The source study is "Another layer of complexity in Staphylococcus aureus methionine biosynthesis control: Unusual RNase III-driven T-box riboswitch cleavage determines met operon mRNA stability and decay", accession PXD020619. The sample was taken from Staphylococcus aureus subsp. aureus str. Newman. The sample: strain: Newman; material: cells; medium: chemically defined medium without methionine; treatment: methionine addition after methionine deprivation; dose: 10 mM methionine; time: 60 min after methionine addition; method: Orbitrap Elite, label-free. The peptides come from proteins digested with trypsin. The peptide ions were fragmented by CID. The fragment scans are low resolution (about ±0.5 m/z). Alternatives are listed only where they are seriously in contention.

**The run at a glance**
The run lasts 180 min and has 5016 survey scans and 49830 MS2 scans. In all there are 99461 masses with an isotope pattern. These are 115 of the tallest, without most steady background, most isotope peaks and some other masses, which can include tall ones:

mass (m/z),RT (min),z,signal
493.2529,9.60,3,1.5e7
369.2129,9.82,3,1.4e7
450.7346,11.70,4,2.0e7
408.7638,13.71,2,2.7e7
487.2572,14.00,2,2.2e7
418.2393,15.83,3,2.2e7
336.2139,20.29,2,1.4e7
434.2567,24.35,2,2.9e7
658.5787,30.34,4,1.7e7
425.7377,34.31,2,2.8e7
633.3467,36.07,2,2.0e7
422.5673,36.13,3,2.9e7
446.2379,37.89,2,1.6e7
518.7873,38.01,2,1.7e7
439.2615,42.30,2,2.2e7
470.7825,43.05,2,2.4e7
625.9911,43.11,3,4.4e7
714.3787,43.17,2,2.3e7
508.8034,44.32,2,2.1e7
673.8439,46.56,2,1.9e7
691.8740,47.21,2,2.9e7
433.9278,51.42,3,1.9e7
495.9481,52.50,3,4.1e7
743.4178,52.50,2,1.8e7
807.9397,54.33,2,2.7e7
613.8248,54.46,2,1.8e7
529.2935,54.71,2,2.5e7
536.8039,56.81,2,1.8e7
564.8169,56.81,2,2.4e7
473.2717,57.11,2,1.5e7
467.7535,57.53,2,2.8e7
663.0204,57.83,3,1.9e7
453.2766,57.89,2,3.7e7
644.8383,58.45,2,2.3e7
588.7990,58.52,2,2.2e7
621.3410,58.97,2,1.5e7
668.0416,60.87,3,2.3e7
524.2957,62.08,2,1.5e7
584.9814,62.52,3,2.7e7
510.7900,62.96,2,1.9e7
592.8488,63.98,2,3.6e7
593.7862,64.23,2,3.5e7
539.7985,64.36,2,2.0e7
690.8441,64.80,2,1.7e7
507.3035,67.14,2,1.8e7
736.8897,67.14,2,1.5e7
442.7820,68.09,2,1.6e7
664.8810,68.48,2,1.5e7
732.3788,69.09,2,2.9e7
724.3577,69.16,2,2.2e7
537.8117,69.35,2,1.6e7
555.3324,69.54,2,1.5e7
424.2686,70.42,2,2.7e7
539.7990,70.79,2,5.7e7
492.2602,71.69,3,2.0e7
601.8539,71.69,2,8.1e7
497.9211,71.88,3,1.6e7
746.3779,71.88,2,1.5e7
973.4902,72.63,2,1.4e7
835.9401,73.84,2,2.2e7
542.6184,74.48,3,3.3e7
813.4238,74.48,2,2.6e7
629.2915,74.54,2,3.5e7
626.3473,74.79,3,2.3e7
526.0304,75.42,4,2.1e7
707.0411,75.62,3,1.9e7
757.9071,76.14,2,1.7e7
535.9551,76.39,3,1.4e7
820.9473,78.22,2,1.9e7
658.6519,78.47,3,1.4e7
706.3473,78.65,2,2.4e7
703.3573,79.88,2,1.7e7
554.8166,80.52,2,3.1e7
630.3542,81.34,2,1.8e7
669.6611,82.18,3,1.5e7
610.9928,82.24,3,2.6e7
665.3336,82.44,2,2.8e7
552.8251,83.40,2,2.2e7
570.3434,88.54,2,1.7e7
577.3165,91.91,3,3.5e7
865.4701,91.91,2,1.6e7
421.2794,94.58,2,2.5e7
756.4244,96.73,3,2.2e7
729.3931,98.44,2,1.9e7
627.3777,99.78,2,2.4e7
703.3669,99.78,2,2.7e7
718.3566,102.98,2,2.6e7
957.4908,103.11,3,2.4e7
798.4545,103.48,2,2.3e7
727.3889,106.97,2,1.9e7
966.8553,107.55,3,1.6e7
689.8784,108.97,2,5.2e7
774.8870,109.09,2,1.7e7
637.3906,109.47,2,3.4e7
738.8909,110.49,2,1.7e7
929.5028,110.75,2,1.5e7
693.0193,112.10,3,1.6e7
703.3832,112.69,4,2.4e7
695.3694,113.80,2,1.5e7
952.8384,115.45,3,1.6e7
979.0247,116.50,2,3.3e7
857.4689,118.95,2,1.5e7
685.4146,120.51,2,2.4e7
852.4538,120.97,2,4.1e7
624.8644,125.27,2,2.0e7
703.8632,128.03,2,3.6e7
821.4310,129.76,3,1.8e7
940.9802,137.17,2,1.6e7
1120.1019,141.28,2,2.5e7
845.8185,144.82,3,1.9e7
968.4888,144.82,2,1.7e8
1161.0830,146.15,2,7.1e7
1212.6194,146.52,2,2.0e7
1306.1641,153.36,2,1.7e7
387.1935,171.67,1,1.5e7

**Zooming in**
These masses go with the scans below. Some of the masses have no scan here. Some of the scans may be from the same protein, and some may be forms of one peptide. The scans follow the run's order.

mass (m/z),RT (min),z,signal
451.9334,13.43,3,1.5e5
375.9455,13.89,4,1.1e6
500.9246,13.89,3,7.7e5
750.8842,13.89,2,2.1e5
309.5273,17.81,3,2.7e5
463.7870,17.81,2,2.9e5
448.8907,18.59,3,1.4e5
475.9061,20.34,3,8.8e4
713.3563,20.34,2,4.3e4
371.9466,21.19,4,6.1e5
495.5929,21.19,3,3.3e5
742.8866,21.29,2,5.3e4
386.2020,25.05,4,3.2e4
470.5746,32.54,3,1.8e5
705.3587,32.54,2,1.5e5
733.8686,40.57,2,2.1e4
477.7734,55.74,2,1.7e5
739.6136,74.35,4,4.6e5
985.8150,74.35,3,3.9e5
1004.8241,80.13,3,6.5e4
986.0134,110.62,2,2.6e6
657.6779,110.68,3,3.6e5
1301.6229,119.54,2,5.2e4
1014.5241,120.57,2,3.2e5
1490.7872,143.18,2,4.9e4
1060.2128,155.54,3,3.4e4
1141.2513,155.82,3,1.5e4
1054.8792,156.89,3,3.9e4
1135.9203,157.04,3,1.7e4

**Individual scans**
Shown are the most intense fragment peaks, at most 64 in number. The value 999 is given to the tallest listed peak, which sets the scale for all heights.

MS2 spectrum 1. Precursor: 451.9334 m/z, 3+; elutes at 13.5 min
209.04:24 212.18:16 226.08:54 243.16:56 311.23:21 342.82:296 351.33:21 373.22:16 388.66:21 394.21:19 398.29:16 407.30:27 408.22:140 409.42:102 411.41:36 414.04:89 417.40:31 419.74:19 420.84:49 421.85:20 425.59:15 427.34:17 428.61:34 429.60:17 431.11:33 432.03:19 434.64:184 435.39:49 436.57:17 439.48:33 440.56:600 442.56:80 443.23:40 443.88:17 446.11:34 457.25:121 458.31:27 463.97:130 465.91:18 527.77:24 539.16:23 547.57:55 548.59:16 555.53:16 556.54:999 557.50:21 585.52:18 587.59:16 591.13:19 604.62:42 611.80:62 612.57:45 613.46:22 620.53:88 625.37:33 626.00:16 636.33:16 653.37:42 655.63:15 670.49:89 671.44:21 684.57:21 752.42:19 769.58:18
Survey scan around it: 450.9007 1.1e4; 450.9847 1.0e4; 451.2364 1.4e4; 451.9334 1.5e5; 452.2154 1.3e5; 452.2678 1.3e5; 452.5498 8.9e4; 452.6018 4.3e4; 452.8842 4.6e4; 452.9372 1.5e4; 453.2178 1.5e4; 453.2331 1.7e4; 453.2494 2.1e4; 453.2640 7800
Assigned peaks: y4 at 457.25, y6 +VK at 684.57, y6++ at 342.82, y7++ +E at 407.30, y8++ +L at 463.97, y10++ +GK at 556.54, y11++ +Q at 620.53, y11+++ at 414.04, b2 +NQ at 243.16, b6 at 670.49, b11++ at 604.62, y11-H2O+++ at 408.22, b8-H2O++ at 440.56, y4 M+1 at 458.31, b6 M+1 at 671.44
Proposed sequence: NQGKLEVKPNVK - 99%
Protein: NADP-dependent malic enzyme, malate dehydrogenase (maeB, A0A0H3K8Z1)

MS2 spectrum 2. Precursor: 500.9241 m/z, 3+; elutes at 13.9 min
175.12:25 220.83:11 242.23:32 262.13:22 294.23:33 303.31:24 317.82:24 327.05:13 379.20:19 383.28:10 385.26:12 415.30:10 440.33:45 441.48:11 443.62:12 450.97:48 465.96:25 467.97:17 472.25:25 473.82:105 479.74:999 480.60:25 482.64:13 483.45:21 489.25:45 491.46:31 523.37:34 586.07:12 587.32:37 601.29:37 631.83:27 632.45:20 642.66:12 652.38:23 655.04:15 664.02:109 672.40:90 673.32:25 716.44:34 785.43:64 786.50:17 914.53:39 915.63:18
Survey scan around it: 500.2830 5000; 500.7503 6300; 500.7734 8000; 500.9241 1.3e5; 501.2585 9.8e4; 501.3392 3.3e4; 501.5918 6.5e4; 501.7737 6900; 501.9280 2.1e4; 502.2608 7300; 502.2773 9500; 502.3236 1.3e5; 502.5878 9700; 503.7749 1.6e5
Assigned peaks: y1 +R at 175.12, y2 +K at 303.31, y3 +H at 440.33, y4 +M[+15.9949] at 587.32, y4++ at 294.23, y5 +E at 716.44, y7++ +AL at 450.97, b4 at 472.25, b5 +E at 601.29, b6 +A at 672.40, b7 +L at 785.43, b8 +E at 914.53, b11++ +M[+15.9949]HK at 664.02, y3 M+1 at 441.48, b6 M+1 at 673.32, b7 M+1 at 786.50, b8 M+1 at 915.63
Proposed sequence: SLRDEALEM[+15.9949]HKR - 99%
Protein: NADP-dependent malic enzyme, malate dehydrogenase (maeB, A0A0H3K8Z1)

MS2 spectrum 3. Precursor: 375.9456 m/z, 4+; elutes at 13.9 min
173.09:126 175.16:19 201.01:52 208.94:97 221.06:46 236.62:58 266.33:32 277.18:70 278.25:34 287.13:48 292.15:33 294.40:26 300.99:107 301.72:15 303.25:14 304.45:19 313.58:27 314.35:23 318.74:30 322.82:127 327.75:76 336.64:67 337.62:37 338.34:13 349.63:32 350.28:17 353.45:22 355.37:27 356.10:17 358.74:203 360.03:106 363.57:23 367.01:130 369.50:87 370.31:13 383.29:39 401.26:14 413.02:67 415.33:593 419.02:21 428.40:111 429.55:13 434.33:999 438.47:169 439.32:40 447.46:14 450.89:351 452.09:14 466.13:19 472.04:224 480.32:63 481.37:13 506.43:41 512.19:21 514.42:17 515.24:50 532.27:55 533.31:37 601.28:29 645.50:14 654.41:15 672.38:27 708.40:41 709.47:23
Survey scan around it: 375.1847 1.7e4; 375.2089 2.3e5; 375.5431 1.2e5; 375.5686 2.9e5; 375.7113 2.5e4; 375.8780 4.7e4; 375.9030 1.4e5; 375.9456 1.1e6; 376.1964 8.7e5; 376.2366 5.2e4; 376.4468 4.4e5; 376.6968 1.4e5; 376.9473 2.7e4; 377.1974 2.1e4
The same neutral mass as scan 2, in a different charge state and at about the same time. Shared peaks include scan 2's b5, b6 and y7++.
Assigned peaks: y5++ at 358.74, y6++ +L at 415.33, y7++ +A at 450.89, y8++ +E at 515.24, y10+++ +RD at 434.33, b2 +SL at 201.01, b5 +RDE at 601.28, b6 +A at 672.38, b6++ at 336.64, a2 at 173.09, y7+++ or b5++ at 300.99, y11+++ or b4 at 472.04
Proposed sequence: SLRDEALEM[+15.9949]HKR - 99%
Protein: NADP-dependent malic enzyme, malate dehydrogenase (maeB, A0A0H3K8Z1)

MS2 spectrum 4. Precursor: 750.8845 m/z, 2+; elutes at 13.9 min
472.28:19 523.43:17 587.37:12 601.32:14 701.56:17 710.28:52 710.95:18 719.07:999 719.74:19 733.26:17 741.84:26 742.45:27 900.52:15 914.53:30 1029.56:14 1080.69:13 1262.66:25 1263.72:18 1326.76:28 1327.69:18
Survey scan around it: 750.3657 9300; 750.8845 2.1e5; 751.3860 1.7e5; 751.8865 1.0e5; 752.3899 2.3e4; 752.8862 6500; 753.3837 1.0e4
The same neutral mass as scan 2, at another charge and at about the same time. The peaks in common include that scan's b4, b5, b8 and y4.
Assigned peaks: y4 at 587.37, b4 at 472.28, b5 +E at 601.32, b8 +ALE at 914.53, b11 +M[+15.9949]HK at 1326.76, parent-H2O++ at 741.84, b11 M+1 at 1327.69
Proposed sequence: SLRDEALEM[+15.9949]HKR - 90%
Protein: NADP-dependent malic enzyme, malate dehydrogenase (maeB, A0A0H3K8Z1)

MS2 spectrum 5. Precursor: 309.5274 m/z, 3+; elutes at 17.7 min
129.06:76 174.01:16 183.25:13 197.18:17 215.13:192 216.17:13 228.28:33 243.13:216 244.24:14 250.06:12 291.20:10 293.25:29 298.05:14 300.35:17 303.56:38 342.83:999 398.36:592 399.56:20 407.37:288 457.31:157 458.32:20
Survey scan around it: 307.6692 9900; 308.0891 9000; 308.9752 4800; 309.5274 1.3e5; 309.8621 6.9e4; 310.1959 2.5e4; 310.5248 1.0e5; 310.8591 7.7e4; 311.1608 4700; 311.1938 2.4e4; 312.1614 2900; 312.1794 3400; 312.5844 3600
Relative to scan 1, the neutral mass is about 427.22 Da lighter. The peaks in common include that scan's y4, y6++ and y7++. Moved by the same mass: scan 1's b6 to 243.13 (b2 here).
Assigned peaks: y4 at 457.31, y5++ +K at 293.25, y6++ +V at 342.83, y7++ +E at 407.37, b2 +LE at 243.13, y1-H2O at 129.06, y2-H2O at 228.28, y7-H2O++ at 398.36, a2 at 215.13, parent-H2O+++ at 303.56, y4 M+1 at 458.32
Proposed sequence: LEVKPNVK - 99%
Protein: NADP-dependent malic enzyme, malate dehydrogenase (maeB, A0A0H3K8Z1)

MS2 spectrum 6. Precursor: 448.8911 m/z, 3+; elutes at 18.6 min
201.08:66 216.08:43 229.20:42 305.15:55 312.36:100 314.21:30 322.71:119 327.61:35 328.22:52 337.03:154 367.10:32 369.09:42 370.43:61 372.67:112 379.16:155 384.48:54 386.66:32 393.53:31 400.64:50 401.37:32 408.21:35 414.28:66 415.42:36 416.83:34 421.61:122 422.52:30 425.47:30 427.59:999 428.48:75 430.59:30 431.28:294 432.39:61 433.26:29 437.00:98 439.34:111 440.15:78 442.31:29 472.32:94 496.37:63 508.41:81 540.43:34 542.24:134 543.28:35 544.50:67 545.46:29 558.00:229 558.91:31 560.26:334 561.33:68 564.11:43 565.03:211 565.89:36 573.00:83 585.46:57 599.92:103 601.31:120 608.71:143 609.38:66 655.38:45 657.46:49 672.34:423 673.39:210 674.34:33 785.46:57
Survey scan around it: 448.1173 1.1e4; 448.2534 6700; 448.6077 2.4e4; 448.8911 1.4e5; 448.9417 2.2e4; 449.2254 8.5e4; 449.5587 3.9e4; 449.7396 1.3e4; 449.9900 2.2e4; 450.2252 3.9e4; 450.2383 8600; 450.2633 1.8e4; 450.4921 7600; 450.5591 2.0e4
Relative to scan 2, the neutral mass is about 156.10 Da lighter. The peaks in common include scan 2's b4, b5, b6 and b7. Shifted by that mass, divided by the ion's charge: that scan's y4 to 431.28 (y3 here), y5 to 560.26 (y4 here), y7++ to 372.67 (y6++ here).
Assigned peaks: y3 +M[+15.9949]HK at 431.28, y4 +E at 560.26, y6++ +AL at 372.67, y9++ +RDE at 573.00, b2 +SL at 201.08, b4 +RD at 472.32, b5 +E at 601.31, b6 +A at 672.34, b7 +L at 785.46, b10++ +EM[+15.9949]H at 599.92, y4-H2O at 542.24, b6++ or y5++ at 337.03, y3 M+1 at 432.39, y4 M+1 at 561.33
Proposed sequence: SLRDEALEM[+15.9949]HK - 99%
Protein: NADP-dependent malic enzyme, malate dehydrogenase (maeB, A0A0H3K8Z1)

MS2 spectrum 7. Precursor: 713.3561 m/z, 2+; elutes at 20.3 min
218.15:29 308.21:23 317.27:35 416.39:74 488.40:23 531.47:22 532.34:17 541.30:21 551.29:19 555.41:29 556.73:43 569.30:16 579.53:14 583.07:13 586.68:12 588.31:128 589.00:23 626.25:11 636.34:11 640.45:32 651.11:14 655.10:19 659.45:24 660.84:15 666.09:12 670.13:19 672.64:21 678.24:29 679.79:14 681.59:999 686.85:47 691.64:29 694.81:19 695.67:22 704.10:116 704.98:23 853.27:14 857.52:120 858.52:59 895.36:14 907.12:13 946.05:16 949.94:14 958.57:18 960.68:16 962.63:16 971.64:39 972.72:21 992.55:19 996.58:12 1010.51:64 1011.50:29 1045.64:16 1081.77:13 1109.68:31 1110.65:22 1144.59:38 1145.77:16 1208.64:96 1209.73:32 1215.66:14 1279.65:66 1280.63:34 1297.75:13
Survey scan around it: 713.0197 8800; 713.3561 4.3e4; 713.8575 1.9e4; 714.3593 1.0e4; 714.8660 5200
Assigned peaks: y2 +AK at 218.15, y3 +V at 317.27, y4 +V at 416.39, y5 +D at 531.47, y6 +K at 659.45, y8 +PT at 857.52, y9 +N at 971.64, y11++ +GM[+15.9949] at 588.31, b3 +SYG at 308.21, b9 at 1010.51, b10 +V at 1109.68, b10++ at 555.41, b11 +V at 1208.64, b12 +A at 1279.65, b12++ at 640.45, a5 at 541.30, parent-H2O++ at 704.10, y8 M+1 at 858.52, y9 M+1 at 972.72, b9 M+1 at 1011.50, b10 M+1 at 1110.65, b11 M+1 at 1209.73, b12 M+1 at 1280.63
Proposed sequence: SYGM[+15.9949]NPTKDVVAK - 99%
Protein: NADP-dependent malic enzyme, malate dehydrogenase (maeB, A0A0H3K8Z1)

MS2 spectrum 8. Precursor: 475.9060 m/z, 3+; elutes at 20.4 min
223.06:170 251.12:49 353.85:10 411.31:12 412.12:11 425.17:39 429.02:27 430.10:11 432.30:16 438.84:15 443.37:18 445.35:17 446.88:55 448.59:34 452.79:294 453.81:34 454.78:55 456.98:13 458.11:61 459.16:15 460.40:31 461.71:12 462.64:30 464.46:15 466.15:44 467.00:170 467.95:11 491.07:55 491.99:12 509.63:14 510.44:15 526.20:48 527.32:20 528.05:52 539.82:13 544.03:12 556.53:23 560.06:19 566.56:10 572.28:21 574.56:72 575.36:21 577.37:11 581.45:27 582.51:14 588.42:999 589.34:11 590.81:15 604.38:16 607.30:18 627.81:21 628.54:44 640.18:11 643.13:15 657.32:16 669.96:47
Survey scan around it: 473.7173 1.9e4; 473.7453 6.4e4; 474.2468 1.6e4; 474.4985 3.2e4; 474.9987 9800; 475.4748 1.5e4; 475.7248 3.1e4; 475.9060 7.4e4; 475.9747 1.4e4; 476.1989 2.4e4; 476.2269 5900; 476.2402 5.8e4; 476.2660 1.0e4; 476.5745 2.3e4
Assigned peaks: y11++ at 588.42, y12++ +Y at 669.96, b2 +SY at 251.12, a2 at 223.06
Proposed sequence: SYGM[+15.9949]NPTKDVVAK - 90%
Protein: NADP-dependent malic enzyme, malate dehydrogenase (maeB, A0A0H3K8Z1)

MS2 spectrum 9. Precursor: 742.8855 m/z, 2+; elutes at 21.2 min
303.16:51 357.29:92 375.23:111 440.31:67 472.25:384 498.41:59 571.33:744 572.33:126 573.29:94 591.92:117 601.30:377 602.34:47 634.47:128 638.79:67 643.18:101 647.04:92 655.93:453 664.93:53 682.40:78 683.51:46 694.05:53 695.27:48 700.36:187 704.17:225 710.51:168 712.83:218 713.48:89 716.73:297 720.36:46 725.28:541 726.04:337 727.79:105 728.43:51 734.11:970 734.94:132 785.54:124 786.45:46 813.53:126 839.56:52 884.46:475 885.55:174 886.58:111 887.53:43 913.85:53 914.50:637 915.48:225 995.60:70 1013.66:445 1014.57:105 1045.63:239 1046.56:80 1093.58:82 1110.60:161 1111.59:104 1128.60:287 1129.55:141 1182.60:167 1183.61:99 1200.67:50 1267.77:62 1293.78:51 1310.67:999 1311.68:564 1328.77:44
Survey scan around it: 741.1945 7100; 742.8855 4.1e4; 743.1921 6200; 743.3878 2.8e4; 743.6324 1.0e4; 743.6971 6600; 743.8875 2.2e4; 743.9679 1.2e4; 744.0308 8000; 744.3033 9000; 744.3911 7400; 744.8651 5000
Relative to scan 2, this peptide measures about 15.99 Da lighter. Recurring here: scan 2's b4, b5, b7, b8, y2 and y3. Moved by the same mass, divided by the ion's charge: scan 2's b11++ to 655.93, y4 to 571.33, y5 to 700.36.
Assigned peaks: y2 +KR at 303.16, y3 +H at 440.31, y4 +M at 571.33, y5 +E at 700.36, y6 +L at 813.53, y7 +A at 884.46, y8 +E at 1013.66, y9 +D at 1128.60, y10++ +R at 643.18, b3 +SLR at 357.29, b4 +D at 472.25, b5 +E at 601.30, b7 +AL at 785.54, b8 +E at 914.50, b9 +M at 1045.63, b10 +H at 1182.60, b10++ at 591.92, b11 +K at 1310.67, b11++ at 655.93, y5-H2O at 682.40, y8-H2O at 995.60, y8-H2O++ at 498.41, y9-H2O at 1110.60, y10-NH3 at 1267.77, b11-NH3 at 1293.78, parent-H2O++ at 734.11, y4 M+1 at 572.33, b5 M+1 at 602.34, y5-H2O M+1 at 683.51, b7 M+1 at 786.45, y7 M+1 at 885.55, b8 M+1 at 915.48, y8 M+1 at 1014.57, b9 M+1 at 1046.56, y9-H2O M+1 at 1111.59, y9 M+1 at 1129.55, b10 M+1 at 1183.61, b11 M+1 at 1311.68
Proposed sequence: SLRDEALEMHKR - 99%
Protein: NADP-dependent malic enzyme, malate dehydrogenase (maeB, A0A0H3K8Z1)

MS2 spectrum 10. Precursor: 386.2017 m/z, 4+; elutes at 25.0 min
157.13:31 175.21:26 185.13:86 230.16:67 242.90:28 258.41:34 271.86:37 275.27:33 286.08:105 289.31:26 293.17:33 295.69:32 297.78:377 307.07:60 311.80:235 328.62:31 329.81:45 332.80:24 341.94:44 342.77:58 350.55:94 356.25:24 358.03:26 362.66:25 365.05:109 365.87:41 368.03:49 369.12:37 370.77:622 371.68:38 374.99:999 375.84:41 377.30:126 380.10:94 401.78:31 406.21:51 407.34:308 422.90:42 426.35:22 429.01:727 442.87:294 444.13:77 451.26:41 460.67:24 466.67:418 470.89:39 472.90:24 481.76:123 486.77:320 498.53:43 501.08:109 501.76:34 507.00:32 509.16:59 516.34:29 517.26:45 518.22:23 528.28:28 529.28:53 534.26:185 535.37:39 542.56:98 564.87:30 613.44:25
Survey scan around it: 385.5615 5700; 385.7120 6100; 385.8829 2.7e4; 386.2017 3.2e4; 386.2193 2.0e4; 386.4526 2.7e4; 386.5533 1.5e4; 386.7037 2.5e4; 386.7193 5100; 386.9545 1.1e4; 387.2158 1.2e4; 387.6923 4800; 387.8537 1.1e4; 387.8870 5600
Assigned peaks: y1 +R at 175.21, y6++ at 407.34, y7++ +A at 442.87, y9+++ +DE at 377.30, y10+++ +R at 429.01, y11+++ +L at 466.67, b4 at 529.28, b6++ +EA at 365.05, y4++ or y2-NH3 at 286.08
Proposed sequence: [+57.0215]-SLRDEALEMHKR - 75%
Protein: NADP-dependent malic enzyme, malate dehydrogenase (maeB, A0A0H3K8Z1), if the peptide is right

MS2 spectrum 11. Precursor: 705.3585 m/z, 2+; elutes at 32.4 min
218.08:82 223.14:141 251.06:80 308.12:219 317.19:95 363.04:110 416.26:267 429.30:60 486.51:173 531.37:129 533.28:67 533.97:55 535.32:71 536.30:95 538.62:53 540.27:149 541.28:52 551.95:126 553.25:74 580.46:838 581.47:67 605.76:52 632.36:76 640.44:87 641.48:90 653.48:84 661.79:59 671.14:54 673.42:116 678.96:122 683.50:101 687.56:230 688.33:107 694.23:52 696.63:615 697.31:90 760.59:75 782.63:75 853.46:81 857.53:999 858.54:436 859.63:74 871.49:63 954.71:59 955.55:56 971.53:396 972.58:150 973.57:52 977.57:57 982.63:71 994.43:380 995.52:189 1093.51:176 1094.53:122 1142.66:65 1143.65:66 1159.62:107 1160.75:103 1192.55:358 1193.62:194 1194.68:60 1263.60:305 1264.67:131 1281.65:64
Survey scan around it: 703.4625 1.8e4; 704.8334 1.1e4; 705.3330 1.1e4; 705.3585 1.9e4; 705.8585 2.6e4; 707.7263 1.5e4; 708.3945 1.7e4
Relative to scan 8, the neutral mass is about 15.99 Da lighter. The peaks in common include that scan's b2. Moved by the same mass, divided by the ion's charge: scan 8's y11++ to 580.46, y12++ to 661.79.
Assigned peaks: y2 +AK at 218.08, y3 +V at 317.19, y4 +V at 416.26, y5 +D at 531.37, y7 +TK at 760.59, y8 +P at 857.53, y8++ at 429.30, y9 +N at 971.53, y9++ at 486.51, y10++ +M at 551.95, y11 +G at 1159.62, y11++ at 580.46, y12++ +Y at 661.79, b2 +SY at 251.06, b3 +G at 308.12, b5 +MN at 553.25, b9 at 994.43, b10 +V at 1093.51, b11 +V at 1192.55, b12 +A at 1263.60, y6-H2O at 641.48, y11-NH3 at 1142.66, b5-H2O at 535.32, b5-NH3 at 536.30, a2 at 223.14, parent-H2O++ at 696.63, parent-NH3++ at 697.31, y8 M+1 at 858.54, y9 M+1 at 972.58, b9 M+1 at 995.52, b10 M+1 at 1094.53, b11 M+1 at 1193.62, b12 M+1 at 1264.67
Proposed sequence: SYGMNPTKDVVAK - 99%
Protein: NADP-dependent malic enzyme, malate dehydrogenase (maeB, A0A0H3K8Z1)

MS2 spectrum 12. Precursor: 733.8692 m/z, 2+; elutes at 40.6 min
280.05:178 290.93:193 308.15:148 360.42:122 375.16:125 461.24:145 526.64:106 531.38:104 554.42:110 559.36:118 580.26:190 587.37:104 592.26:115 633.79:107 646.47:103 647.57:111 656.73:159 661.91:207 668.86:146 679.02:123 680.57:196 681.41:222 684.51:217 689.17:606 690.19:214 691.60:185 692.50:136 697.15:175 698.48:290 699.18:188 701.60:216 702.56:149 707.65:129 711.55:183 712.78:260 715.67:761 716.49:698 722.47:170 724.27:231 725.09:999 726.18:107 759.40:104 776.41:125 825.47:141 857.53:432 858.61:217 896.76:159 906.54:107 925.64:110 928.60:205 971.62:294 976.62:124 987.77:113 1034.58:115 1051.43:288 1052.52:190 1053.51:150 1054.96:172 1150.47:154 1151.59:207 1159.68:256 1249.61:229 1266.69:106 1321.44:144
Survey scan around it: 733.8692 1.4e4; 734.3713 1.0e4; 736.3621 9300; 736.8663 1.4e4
Against scan 11, the neutral mass is about 57.02 Da heavier. Recurring here: scan 11's y5, y8, y9, y11 and y12++. Moved by the same mass: that scan's b2 to 308.15, b9 to 1051.43, b10 to 1150.47, b11 to 1249.61.
Assigned peaks: y5 at 531.38, y8 +PTK at 857.53, y9 +N at 971.62, y11 +GM at 1159.68, y12++ +Y at 661.91, b2 +[+57.0215]-SY at 308.15, b9 at 1051.43, b10 +V at 1150.47, b11 +V at 1249.61, b5-H2O at 592.26, a2 at 280.05, parent-H2O++ at 725.09, y8 M+1 at 858.61, b9 M+1 at 1052.52
Proposed sequence: [+57.0215]-SYGMNPTKDVVAK - 70%
Protein: NADP-dependent malic enzyme, malate dehydrogenase (maeB, A0A0H3K8Z1), if the peptide is right

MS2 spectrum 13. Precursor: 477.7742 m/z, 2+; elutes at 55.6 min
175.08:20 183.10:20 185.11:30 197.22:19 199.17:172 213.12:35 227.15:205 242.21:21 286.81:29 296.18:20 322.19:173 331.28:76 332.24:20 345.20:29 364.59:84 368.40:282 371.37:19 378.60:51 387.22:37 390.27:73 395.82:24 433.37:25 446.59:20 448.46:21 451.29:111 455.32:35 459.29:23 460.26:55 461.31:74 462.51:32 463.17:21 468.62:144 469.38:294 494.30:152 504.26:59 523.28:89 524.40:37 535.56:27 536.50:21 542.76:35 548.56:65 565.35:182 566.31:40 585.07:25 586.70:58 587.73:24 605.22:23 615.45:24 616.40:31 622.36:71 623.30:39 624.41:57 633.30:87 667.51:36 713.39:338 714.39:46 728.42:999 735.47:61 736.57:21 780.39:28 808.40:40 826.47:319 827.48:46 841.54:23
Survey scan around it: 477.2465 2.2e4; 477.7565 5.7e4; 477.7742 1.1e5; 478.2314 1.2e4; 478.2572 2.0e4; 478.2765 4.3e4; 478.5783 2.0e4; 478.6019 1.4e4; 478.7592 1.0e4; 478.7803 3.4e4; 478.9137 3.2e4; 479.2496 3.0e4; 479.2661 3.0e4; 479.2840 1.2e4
Assigned peaks: y1 +R at 175.08, y3 +GV at 331.28, y4 +Y at 494.30, y5 +A at 565.35, y6 +Y at 728.42, y6++ at 364.59, y7 +L at 841.54, b2 +LL at 227.15, b3 +Y at 390.27, b4 +A at 461.31, b5 +Y at 624.41, b7 +GV at 780.39, a2 at 199.17, parent-H2O++ at 468.62, y5 M+1 at 566.31
Proposed sequence: LLYAYGVR - 99%
Protein: NADP-dependent malic enzyme, malate dehydrogenase (maeB, A0A0H3K8Z1)

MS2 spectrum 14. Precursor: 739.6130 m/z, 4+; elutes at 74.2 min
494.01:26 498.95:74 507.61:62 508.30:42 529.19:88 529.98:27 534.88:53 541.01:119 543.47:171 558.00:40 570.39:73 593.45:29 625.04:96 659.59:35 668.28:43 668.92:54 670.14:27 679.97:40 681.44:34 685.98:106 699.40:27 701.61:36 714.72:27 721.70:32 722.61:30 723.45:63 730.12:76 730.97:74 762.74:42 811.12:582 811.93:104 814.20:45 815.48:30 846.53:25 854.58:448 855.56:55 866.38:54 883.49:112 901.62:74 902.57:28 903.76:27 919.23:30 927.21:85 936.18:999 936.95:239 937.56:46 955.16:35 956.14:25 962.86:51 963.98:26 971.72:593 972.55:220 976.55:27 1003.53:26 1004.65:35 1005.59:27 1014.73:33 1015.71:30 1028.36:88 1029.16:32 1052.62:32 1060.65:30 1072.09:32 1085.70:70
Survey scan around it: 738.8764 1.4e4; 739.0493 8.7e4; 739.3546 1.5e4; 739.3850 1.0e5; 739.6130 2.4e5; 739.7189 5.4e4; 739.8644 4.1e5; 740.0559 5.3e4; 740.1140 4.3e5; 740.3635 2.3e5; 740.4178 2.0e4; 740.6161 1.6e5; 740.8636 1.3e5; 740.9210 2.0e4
Assigned peaks: y14++ at 811.12, y14+++ at 541.01, y15++ +S at 854.58, y16++ +Y at 936.18, y17++ +A at 971.72, y18++ +L at 1028.36, y18+++ at 685.98, b10 at 1085.70, b10++ at 543.47, b11++ +Y at 625.04, y16-H2O++ at 927.21, b8-H2O at 883.49
Proposed sequence: VTNKEELSLAYSPGVAEPC[+57.0215]KDIYEDK - 90%
Protein: NADP-dependent malic enzyme, malate dehydrogenase (maeB, A0A0H3K8Z1)

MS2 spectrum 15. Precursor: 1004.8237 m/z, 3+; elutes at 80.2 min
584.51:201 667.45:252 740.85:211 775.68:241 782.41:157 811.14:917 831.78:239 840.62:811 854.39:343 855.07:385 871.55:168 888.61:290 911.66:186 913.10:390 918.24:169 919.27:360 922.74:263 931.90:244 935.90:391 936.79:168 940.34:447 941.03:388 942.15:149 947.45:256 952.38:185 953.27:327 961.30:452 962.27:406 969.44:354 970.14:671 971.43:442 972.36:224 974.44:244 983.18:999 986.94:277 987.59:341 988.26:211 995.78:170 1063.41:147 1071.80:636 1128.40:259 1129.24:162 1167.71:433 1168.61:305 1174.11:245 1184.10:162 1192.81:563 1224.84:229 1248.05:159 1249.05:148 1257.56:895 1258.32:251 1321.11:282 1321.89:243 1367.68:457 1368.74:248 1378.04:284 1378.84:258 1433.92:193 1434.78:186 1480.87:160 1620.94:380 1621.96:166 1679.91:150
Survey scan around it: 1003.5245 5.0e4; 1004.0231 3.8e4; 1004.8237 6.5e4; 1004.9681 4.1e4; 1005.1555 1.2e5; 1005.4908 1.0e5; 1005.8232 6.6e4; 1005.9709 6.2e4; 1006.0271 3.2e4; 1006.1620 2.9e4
Compared with scan 14, this peptide measures about 57.03 Da heavier. Recurring here: scan 14's y14++, y15++, y16++ and y17++.
Assigned peaks: y5 at 667.45, y6 +D at 782.41, y9 +PC[+57.0215]K at 1167.71, y9++ at 584.51, y11 +AE at 1367.68, y14 +PGV at 1620.94, y14++ at 811.14, y15++ +S at 854.39, y16++ +Y at 935.90, y17++ +A at 971.43, y20++ +LSL at 1128.40, y21++ +E at 1192.81, y22++ +E at 1257.56, y23++ +K at 1321.11, y24+++ +N at 919.27, y25+++ +T at 953.27, b7 at 871.55, b24+++ at 918.24, b25++ +D at 1433.92, y19++ or b9 at 1071.80, y9 M+1 at 1168.61, y11 M+1 at 1368.74, y14 M+1 at 1621.96
Proposed sequence: [+57.0215]-VTNKEELSLAYSPGVAEPC[+57.0215]KDIYEDK - 65%
Protein: NADP-dependent malic enzyme, malate dehydrogenase (maeB, A0A0H3K8Z1), if the peptide is right

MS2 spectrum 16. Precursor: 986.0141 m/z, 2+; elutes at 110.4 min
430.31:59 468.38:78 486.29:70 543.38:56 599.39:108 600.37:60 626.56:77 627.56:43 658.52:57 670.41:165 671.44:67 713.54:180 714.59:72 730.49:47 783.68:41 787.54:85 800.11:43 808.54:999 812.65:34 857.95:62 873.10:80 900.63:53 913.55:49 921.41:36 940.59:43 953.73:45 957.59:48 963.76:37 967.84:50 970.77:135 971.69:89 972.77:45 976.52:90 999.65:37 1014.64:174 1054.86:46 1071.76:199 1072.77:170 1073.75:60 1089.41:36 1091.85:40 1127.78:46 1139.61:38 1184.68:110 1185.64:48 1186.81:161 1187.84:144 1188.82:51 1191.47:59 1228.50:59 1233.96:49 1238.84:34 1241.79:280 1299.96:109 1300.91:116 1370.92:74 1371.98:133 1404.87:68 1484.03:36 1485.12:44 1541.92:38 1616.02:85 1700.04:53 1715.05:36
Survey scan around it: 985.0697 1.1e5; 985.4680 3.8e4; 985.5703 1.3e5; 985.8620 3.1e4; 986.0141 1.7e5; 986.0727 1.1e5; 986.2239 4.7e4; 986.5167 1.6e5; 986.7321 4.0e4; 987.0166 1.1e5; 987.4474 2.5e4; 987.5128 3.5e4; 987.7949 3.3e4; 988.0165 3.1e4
Assigned peaks: y4 at 430.31, y5 +I at 543.38, y6 +D at 658.52, y8 +LE at 900.63, y9 +N at 1014.64, y10 +I at 1127.78, y12 +GG at 1241.79, y13 +Y at 1404.87, y15 +PN at 1616.02, y15++ at 808.54, y16++ +E at 873.10, b6 at 730.49, b9 +GGI at 957.59, b10 +N at 1071.76, b14 at 1541.92, b16 +SA at 1700.04, b6-NH3 at 713.54, b9-NH3 at 940.59, y7 or b7 at 787.54, y11 or b11 at 1184.68, b6-NH3 M+1 at 714.59, b10 M+1 at 1072.77
Proposed sequence: LLEPNYGGINLEDISAPR - 99%
Protein: NADP-dependent malic enzyme, malate dehydrogenase (maeB, A0A0H3K8Z1)

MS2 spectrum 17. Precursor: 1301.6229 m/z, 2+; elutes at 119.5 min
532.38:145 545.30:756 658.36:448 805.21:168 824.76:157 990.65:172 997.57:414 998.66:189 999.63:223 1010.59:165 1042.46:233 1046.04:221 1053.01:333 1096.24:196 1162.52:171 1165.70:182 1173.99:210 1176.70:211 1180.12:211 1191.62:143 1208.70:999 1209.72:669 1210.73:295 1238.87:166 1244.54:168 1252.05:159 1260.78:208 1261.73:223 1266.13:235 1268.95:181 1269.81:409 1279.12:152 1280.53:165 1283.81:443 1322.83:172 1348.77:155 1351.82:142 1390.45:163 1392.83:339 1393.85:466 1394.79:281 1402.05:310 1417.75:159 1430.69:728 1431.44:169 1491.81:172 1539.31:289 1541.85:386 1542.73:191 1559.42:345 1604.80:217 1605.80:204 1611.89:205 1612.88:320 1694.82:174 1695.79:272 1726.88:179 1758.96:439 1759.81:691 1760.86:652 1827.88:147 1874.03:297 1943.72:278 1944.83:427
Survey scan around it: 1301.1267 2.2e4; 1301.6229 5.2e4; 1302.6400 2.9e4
Assigned peaks: y5 at 545.30, y6 +I at 658.36, y9 +PEI at 997.57, y11 +PN at 1208.70, y14 +M[+15.9949]AN[+0.9840] at 1541.85, y15 +A at 1612.88, y16 +F at 1759.81, b13 at 1393.85, b15 +PN at 1604.80, b18 +PEI at 1943.72, y11-NH3 at 1191.62, b12-H2O at 1260.78, b12-NH3 at 1261.73, b10-H2O or y19++ at 1042.46, y9 M+1 at 998.66, y11 M+1 at 1209.72, y14 M+1 at 1542.73, b15 M+1 at 1605.80, y16 M+1 at 1760.86
Proposed sequence: SMADNPIIFAM[+15.9949]AN[+0.9840]PNPEIIPDDAK picked at isotope +1 - 40%; alternatively SMADNPIIFAM[+15.9949]ANPNPEIIPDDAK picked at isotope +2 - 30%; alternatively SMADNPIIFAM[+15.9949]ANPN[+0.9840]PEIIPDDAK picked at isotope +1 - 15%
Protein: NADP-dependent malic enzyme, malate dehydrogenase (maeB, A0A0H3K8Z1)

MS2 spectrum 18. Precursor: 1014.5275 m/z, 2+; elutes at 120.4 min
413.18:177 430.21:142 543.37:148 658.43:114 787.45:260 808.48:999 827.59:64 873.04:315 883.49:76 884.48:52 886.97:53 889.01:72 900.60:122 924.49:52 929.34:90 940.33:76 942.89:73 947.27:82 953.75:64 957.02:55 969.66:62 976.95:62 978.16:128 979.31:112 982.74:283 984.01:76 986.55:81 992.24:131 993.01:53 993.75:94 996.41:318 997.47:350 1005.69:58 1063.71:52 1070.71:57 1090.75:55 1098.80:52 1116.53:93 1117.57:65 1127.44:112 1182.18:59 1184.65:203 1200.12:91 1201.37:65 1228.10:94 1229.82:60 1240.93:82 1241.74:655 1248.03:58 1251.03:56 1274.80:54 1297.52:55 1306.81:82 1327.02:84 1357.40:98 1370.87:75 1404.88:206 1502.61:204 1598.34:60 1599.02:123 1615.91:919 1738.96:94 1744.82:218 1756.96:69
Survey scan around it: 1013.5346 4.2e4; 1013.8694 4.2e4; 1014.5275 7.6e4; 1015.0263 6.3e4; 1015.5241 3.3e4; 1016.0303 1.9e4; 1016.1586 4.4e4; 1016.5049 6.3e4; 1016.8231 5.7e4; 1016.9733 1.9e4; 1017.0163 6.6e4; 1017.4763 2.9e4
Against scan 16, the neutral mass is about 57.03 Da heavier. Shared peaks include scan 16's y5, y6, y8, y12, y13, y15, y15++ and y16++. Moved by the same mass: that scan's b16 to 1756.96, y10 to 1184.65 (y11 here).
Assigned peaks: y4 at 430.21, y5 +I at 543.37, y6 +D at 658.43, y8 +LE at 900.60, y11 +GIN at 1184.65, y12 +G at 1241.74, y13 +Y at 1404.88, y15 +PN at 1615.91, y15++ at 808.48, y16 +E at 1744.82, y16++ at 873.04, b12 at 1370.87, b16 at 1756.96, b7-NH3 at 827.59, b16-H2O at 1738.96, a9 at 986.55, b3 or y4-NH3 at 413.18, y7 or b6 at 787.45, b9-NH3 or y9-NH3 at 997.47, parent-H2O++ at 1005.69
Proposed sequence: [+57.0215]-LLEPNYGGINLEDISAPR - 85%
Protein: NADP-dependent malic enzyme, malate dehydrogenase (maeB, A0A0H3K8Z1)

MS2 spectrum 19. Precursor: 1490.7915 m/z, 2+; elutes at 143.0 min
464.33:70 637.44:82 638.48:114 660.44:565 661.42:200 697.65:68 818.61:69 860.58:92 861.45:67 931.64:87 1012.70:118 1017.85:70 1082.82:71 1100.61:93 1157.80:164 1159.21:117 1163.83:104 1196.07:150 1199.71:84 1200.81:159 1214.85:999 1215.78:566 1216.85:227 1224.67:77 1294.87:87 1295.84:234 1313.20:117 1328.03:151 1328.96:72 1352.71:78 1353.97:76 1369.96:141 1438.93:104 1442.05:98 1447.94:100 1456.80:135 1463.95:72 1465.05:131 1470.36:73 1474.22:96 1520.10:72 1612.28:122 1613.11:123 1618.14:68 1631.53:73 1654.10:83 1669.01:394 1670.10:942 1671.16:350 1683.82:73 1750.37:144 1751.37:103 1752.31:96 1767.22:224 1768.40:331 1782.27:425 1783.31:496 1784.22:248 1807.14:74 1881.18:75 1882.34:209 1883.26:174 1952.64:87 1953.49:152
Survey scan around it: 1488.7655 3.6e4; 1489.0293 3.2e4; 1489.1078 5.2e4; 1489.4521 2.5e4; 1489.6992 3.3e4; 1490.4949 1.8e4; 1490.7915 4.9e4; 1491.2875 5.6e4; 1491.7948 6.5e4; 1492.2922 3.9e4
Assigned peaks: y4 at 464.33, y6 +PV at 660.44, y8 +SI at 860.58, y9 +A at 931.64, y11 +PE at 1157.80, y12 +G at 1214.85, y13 +I at 1328.03, y14 +N at 1442.05, y16 +LG at 1612.28, y17 +G at 1669.01, y18 +L at 1782.27, y19 +V at 1881.18, y24++ at 1163.83, b12 at 1100.61, b13 +V at 1199.71, b15 +LG at 1369.96, b18 +LGN at 1654.10, b19 +I at 1767.22, b7-H2O at 637.44, b7-NH3 at 638.48, b11-NH3 at 1012.70, b12-H2O at 1082.82, b14-H2O at 1294.87, b14-NH3 at 1295.84, b16-H2O at 1465.05, b20-NH3 at 1807.14, y6 M+1 at 661.42, y12 M+1 at 1215.78, y13 M+1 at 1328.96, y16 M+1 at 1613.11, y18 M+1 at 1783.31
Proposed sequence: GNTVAVITDGTAVLGLGNIGPEASIPVMEGK - 90%
Protein: NADP-dependent malic enzyme, malate dehydrogenase (maeB, A0A0H3K8Z1)

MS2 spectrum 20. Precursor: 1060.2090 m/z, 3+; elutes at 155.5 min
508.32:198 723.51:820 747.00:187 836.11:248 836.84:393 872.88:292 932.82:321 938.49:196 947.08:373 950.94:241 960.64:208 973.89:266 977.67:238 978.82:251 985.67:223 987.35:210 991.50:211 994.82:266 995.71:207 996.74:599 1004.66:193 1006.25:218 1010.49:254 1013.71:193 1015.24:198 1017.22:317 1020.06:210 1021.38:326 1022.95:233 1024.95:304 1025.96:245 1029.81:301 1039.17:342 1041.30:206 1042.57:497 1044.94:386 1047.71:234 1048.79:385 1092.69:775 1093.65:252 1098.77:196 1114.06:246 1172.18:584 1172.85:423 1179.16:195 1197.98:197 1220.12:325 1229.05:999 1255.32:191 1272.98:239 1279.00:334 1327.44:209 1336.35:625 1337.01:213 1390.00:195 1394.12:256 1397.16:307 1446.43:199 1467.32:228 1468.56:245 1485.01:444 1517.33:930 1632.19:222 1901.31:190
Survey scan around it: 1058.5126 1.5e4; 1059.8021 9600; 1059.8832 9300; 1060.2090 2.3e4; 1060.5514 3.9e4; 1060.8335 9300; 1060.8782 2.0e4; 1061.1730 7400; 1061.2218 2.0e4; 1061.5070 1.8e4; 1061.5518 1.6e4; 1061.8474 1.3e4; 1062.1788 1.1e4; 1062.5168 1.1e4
Assigned peaks: y4 at 508.32, y6 +SQ at 723.51, y7 +L at 836.84, y10 +ANA at 1092.69, y12 +SV at 1279.00, y26++ at 1397.16, y29+++ +EGS at 1022.95, b14 at 1485.01, b15 +F at 1632.19, b18 +IGV at 1901.31, b19++ +S at 994.82, b23++ at 1172.18, b24++ +L at 1229.05, b26++ +SQ at 1336.35, b27++ +D at 1394.12, b28++ +M[+15.9949] at 1467.32, y9-NH3 at 1004.66, b19-H2O++ at 985.67, b24-H2O++ at 1220.12, b26-H2O++ at 1327.44, y10 M+1 at 1093.65
Proposed sequence: IEGSLEEVVKDADVFIGVSVANALSQDM[+15.9949]VK - 99%
Protein: NADP-dependent malic enzyme, malate dehydrogenase (maeB, A0A0H3K8Z1)

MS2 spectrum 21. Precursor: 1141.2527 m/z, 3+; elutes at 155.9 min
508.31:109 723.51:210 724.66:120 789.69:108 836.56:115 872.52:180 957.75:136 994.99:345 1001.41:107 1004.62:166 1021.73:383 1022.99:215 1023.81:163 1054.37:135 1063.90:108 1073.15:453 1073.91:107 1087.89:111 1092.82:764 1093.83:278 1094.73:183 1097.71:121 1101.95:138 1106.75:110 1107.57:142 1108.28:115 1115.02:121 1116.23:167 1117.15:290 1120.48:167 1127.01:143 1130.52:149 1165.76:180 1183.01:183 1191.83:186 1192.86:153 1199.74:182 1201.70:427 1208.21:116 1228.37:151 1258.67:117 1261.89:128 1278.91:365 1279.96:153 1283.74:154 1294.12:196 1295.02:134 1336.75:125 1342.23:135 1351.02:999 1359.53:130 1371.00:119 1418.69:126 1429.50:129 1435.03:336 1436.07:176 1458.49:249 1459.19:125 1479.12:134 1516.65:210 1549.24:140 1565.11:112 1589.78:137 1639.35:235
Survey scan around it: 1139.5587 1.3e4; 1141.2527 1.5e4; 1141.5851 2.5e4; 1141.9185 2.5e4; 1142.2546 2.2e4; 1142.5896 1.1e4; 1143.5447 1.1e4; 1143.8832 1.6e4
Compared with scan 20, this peptide measures about 243.13 Da heavier. The peaks in common include scan 20's y4, y6, y7, y10 and y12. Shifted by that mass, divided by the ion's charge: scan 20's b19++ to 1116.23 (b21++ here), b23++ to 1294.12 (b25++ here).
Assigned peaks: y4 at 508.31, y6 +SQ at 723.51, y7 +L at 836.56, y9 +NA at 1021.73, y10 +A at 1092.82, y11 +V at 1191.83, y12 +S at 1278.91, y14 +GV at 1435.03, b8 at 872.52, b11 +EVV at 1199.74, b18++ at 994.99, b21++ +GVS at 1116.23, b22++ +V at 1165.76, b25++ +ANA at 1294.12, y12-NH3 at 1261.89, b20-H2O++ at 1063.90, y29+++ or b19++ at 1022.99, y6 M+1 at 724.66, y10 M+1 at 1093.83, y11 M+1 at 1192.86, y12 M+1 at 1279.96, y14 M+1 at 1436.07
Proposed sequence: DKIEGSLEEVVKDADVFIGVSVANALSQDM[+15.9949]VK - 90%
Protein: NADP-dependent malic enzyme, malate dehydrogenase (maeB, A0A0H3K8Z1)

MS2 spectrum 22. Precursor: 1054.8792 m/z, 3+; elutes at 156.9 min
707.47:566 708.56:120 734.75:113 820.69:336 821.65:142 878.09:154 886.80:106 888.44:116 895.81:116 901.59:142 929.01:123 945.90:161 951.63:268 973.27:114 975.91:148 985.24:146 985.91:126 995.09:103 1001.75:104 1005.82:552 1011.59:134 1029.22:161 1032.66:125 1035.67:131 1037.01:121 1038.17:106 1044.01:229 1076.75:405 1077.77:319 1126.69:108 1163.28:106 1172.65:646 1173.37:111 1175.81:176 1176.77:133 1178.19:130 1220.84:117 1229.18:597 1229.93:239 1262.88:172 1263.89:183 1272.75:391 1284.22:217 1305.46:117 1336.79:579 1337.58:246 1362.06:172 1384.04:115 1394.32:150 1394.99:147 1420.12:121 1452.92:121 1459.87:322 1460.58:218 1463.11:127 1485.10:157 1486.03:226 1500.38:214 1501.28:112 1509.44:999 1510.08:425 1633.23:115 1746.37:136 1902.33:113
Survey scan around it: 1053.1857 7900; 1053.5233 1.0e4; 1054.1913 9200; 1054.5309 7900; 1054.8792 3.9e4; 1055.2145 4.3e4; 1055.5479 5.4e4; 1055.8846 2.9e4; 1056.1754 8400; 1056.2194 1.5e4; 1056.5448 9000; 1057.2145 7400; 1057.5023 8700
Against scan 20, this peptide measures about 15.99 Da lighter. The peaks in common include scan 20's b14. Moved by the same mass: that scan's y6 to 707.47, y7 to 820.69, y10 to 1076.75, y12 to 1262.88.
Assigned peaks: y6 at 707.47, y7 +L at 820.69, y9 +NA at 1005.82, y10 +A at 1076.75, y11 +V at 1175.81, y12 +S at 1262.88, y13 +V at 1362.06, b14 at 1485.10, b17++ +FIG at 901.59, b19-H2O++ at 985.91, b23-H2O++ at 1163.28, y6 M+1 at 708.56, y7 M+1 at 821.65, y10 M+1 at 1077.77, y11 M+1 at 1176.77
Proposed sequence: IEGSLEEVVKDADVFIGVSVANALSQDMVK - 90%
Protein: NADP-dependent malic enzyme, malate dehydrogenase (maeB, A0A0H3K8Z1)

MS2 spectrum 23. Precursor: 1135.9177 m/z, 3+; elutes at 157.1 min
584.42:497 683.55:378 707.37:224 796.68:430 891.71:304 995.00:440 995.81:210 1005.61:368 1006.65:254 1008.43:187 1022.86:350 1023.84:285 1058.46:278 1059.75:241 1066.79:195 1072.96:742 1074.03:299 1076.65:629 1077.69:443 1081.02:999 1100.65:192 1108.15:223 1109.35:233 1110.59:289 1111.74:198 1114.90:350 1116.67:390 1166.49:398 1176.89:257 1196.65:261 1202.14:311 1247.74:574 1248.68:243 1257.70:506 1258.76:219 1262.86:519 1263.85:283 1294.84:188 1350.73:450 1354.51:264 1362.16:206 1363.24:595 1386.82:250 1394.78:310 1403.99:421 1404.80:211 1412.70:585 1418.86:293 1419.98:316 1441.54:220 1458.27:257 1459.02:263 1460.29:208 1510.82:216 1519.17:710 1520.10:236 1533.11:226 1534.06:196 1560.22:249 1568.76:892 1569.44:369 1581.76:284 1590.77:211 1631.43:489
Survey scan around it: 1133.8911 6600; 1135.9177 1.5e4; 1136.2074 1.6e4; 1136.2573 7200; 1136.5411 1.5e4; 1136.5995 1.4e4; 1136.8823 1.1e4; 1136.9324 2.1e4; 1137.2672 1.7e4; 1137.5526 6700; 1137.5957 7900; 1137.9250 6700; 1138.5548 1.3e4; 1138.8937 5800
Against scan 21, the neutral mass is about 16.01 Da lighter. Shared peaks include that scan's b18++. Shifted by that mass: scan 21's y6 to 707.37, y9 to 1005.61, y10 to 1076.65, y12 to 1262.86, y14 to 1418.86.
Assigned peaks: y6 at 707.37, y8 +AL at 891.71, y9 +N at 1005.61, y10 +A at 1076.65, y12 +SV at 1262.86, y14 +GV at 1418.86, y30++ at 1581.76, b10 at 1100.65, b18++ at 995.00, b19++ +G at 1022.86, b20++ +V at 1072.96, y9 M+1 at 1006.65, y10 M+1 at 1077.69, y12 M+1 at 1263.85, y14 M+1 at 1419.98
Proposed sequence: DKIEGSLEEVVKDADVFIGVSVANALSQDMVK - 90%
Protein: NADP-dependent malic enzyme, malate dehydrogenase (maeB, A0A0H3K8Z1)

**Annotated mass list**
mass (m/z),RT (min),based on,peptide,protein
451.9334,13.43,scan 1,NQGKLEVKPNVK,maeB
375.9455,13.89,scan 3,SLRDEALEM[+15.9949]HKR,maeB
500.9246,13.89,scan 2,SLRDEALEM[+15.9949]HKR,maeB
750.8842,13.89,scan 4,SLRDEALEM[+15.9949]HKR,maeB
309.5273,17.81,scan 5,LEVKPNVK,maeB
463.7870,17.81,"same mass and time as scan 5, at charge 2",LEVKPNVK,maeB
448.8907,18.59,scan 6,SLRDEALEM[+15.9949]HK,maeB
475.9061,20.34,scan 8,SYGM[+15.9949]NPTKDVVAK,maeB
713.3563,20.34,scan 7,SYGM[+15.9949]NPTKDVVAK,maeB
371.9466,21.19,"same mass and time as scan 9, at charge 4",SLRDEALEMHKR,maeB
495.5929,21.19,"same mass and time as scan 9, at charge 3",SLRDEALEMHKR,maeB
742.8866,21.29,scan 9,SLRDEALEMHKR,maeB
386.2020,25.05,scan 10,[+57.0215]-SLRDEALEMHKR (uncertain),"maeB, if the peptide is right"
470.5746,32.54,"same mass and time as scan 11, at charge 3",SYGMNPTKDVVAK,maeB
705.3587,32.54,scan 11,SYGMNPTKDVVAK,maeB
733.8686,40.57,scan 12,[+57.0215]-SYGMNPTKDVVAK (uncertain),"maeB, if the peptide is right"
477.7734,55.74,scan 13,LLYAYGVR,maeB
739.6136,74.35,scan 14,VTNKEELSLAYSPGVAEPC[+57.0215]KDIYEDK,maeB
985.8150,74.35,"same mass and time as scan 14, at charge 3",VTNKEELSLAYSPGVAEPC[+57.0215]KDIYEDK,maeB
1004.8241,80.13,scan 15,[+57.0215]-VTNKEELSLAYSPGVAEPC[+57.0215]KDIYEDK (uncertain),"maeB, if the peptide is right"
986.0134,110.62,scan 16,LLEPNYGGINLEDISAPR,maeB
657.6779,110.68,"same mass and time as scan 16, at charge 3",LLEPNYGGINLEDISAPR,maeB
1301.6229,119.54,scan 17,SMADNPIIFAM[+15.9949]AN[+0.9840]PNPEIIPDDAK picked at isotope +1 (uncertain),maeB
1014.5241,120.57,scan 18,[+57.0215]-LLEPNYGGINLEDISAPR,maeB
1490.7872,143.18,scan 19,GNTVAVITDGTAVLGLGNIGPEASIPVMEGK,maeB
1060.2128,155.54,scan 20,IEGSLEEVVKDADVFIGVSVANALSQDM[+15.9949]VK,maeB
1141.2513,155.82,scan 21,DKIEGSLEEVVKDADVFIGVSVANALSQDM[+15.9949]VK,maeB
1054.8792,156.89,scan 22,IEGSLEEVVKDADVFIGVSVANALSQDMVK,maeB
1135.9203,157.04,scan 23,DKIEGSLEEVVKDADVFIGVSVANALSQDMVK,maeB

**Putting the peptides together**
- Scans 1, 2, 3, 4, 5, 6, 7, 8, 9, 11, 13, 14, 16, 17, 18, 19, 20, 21, 22 and 23: 12 peptides of NADP-dependent malic enzyme, malate dehydrogenase (maeB, A0A0H3K8Z1). These scans cover residues 2-51, 61-91, 122-139, 202-209, 225-237 and 242-297 of its 409 residues. Scans 10, 12 and 15 may belong here too.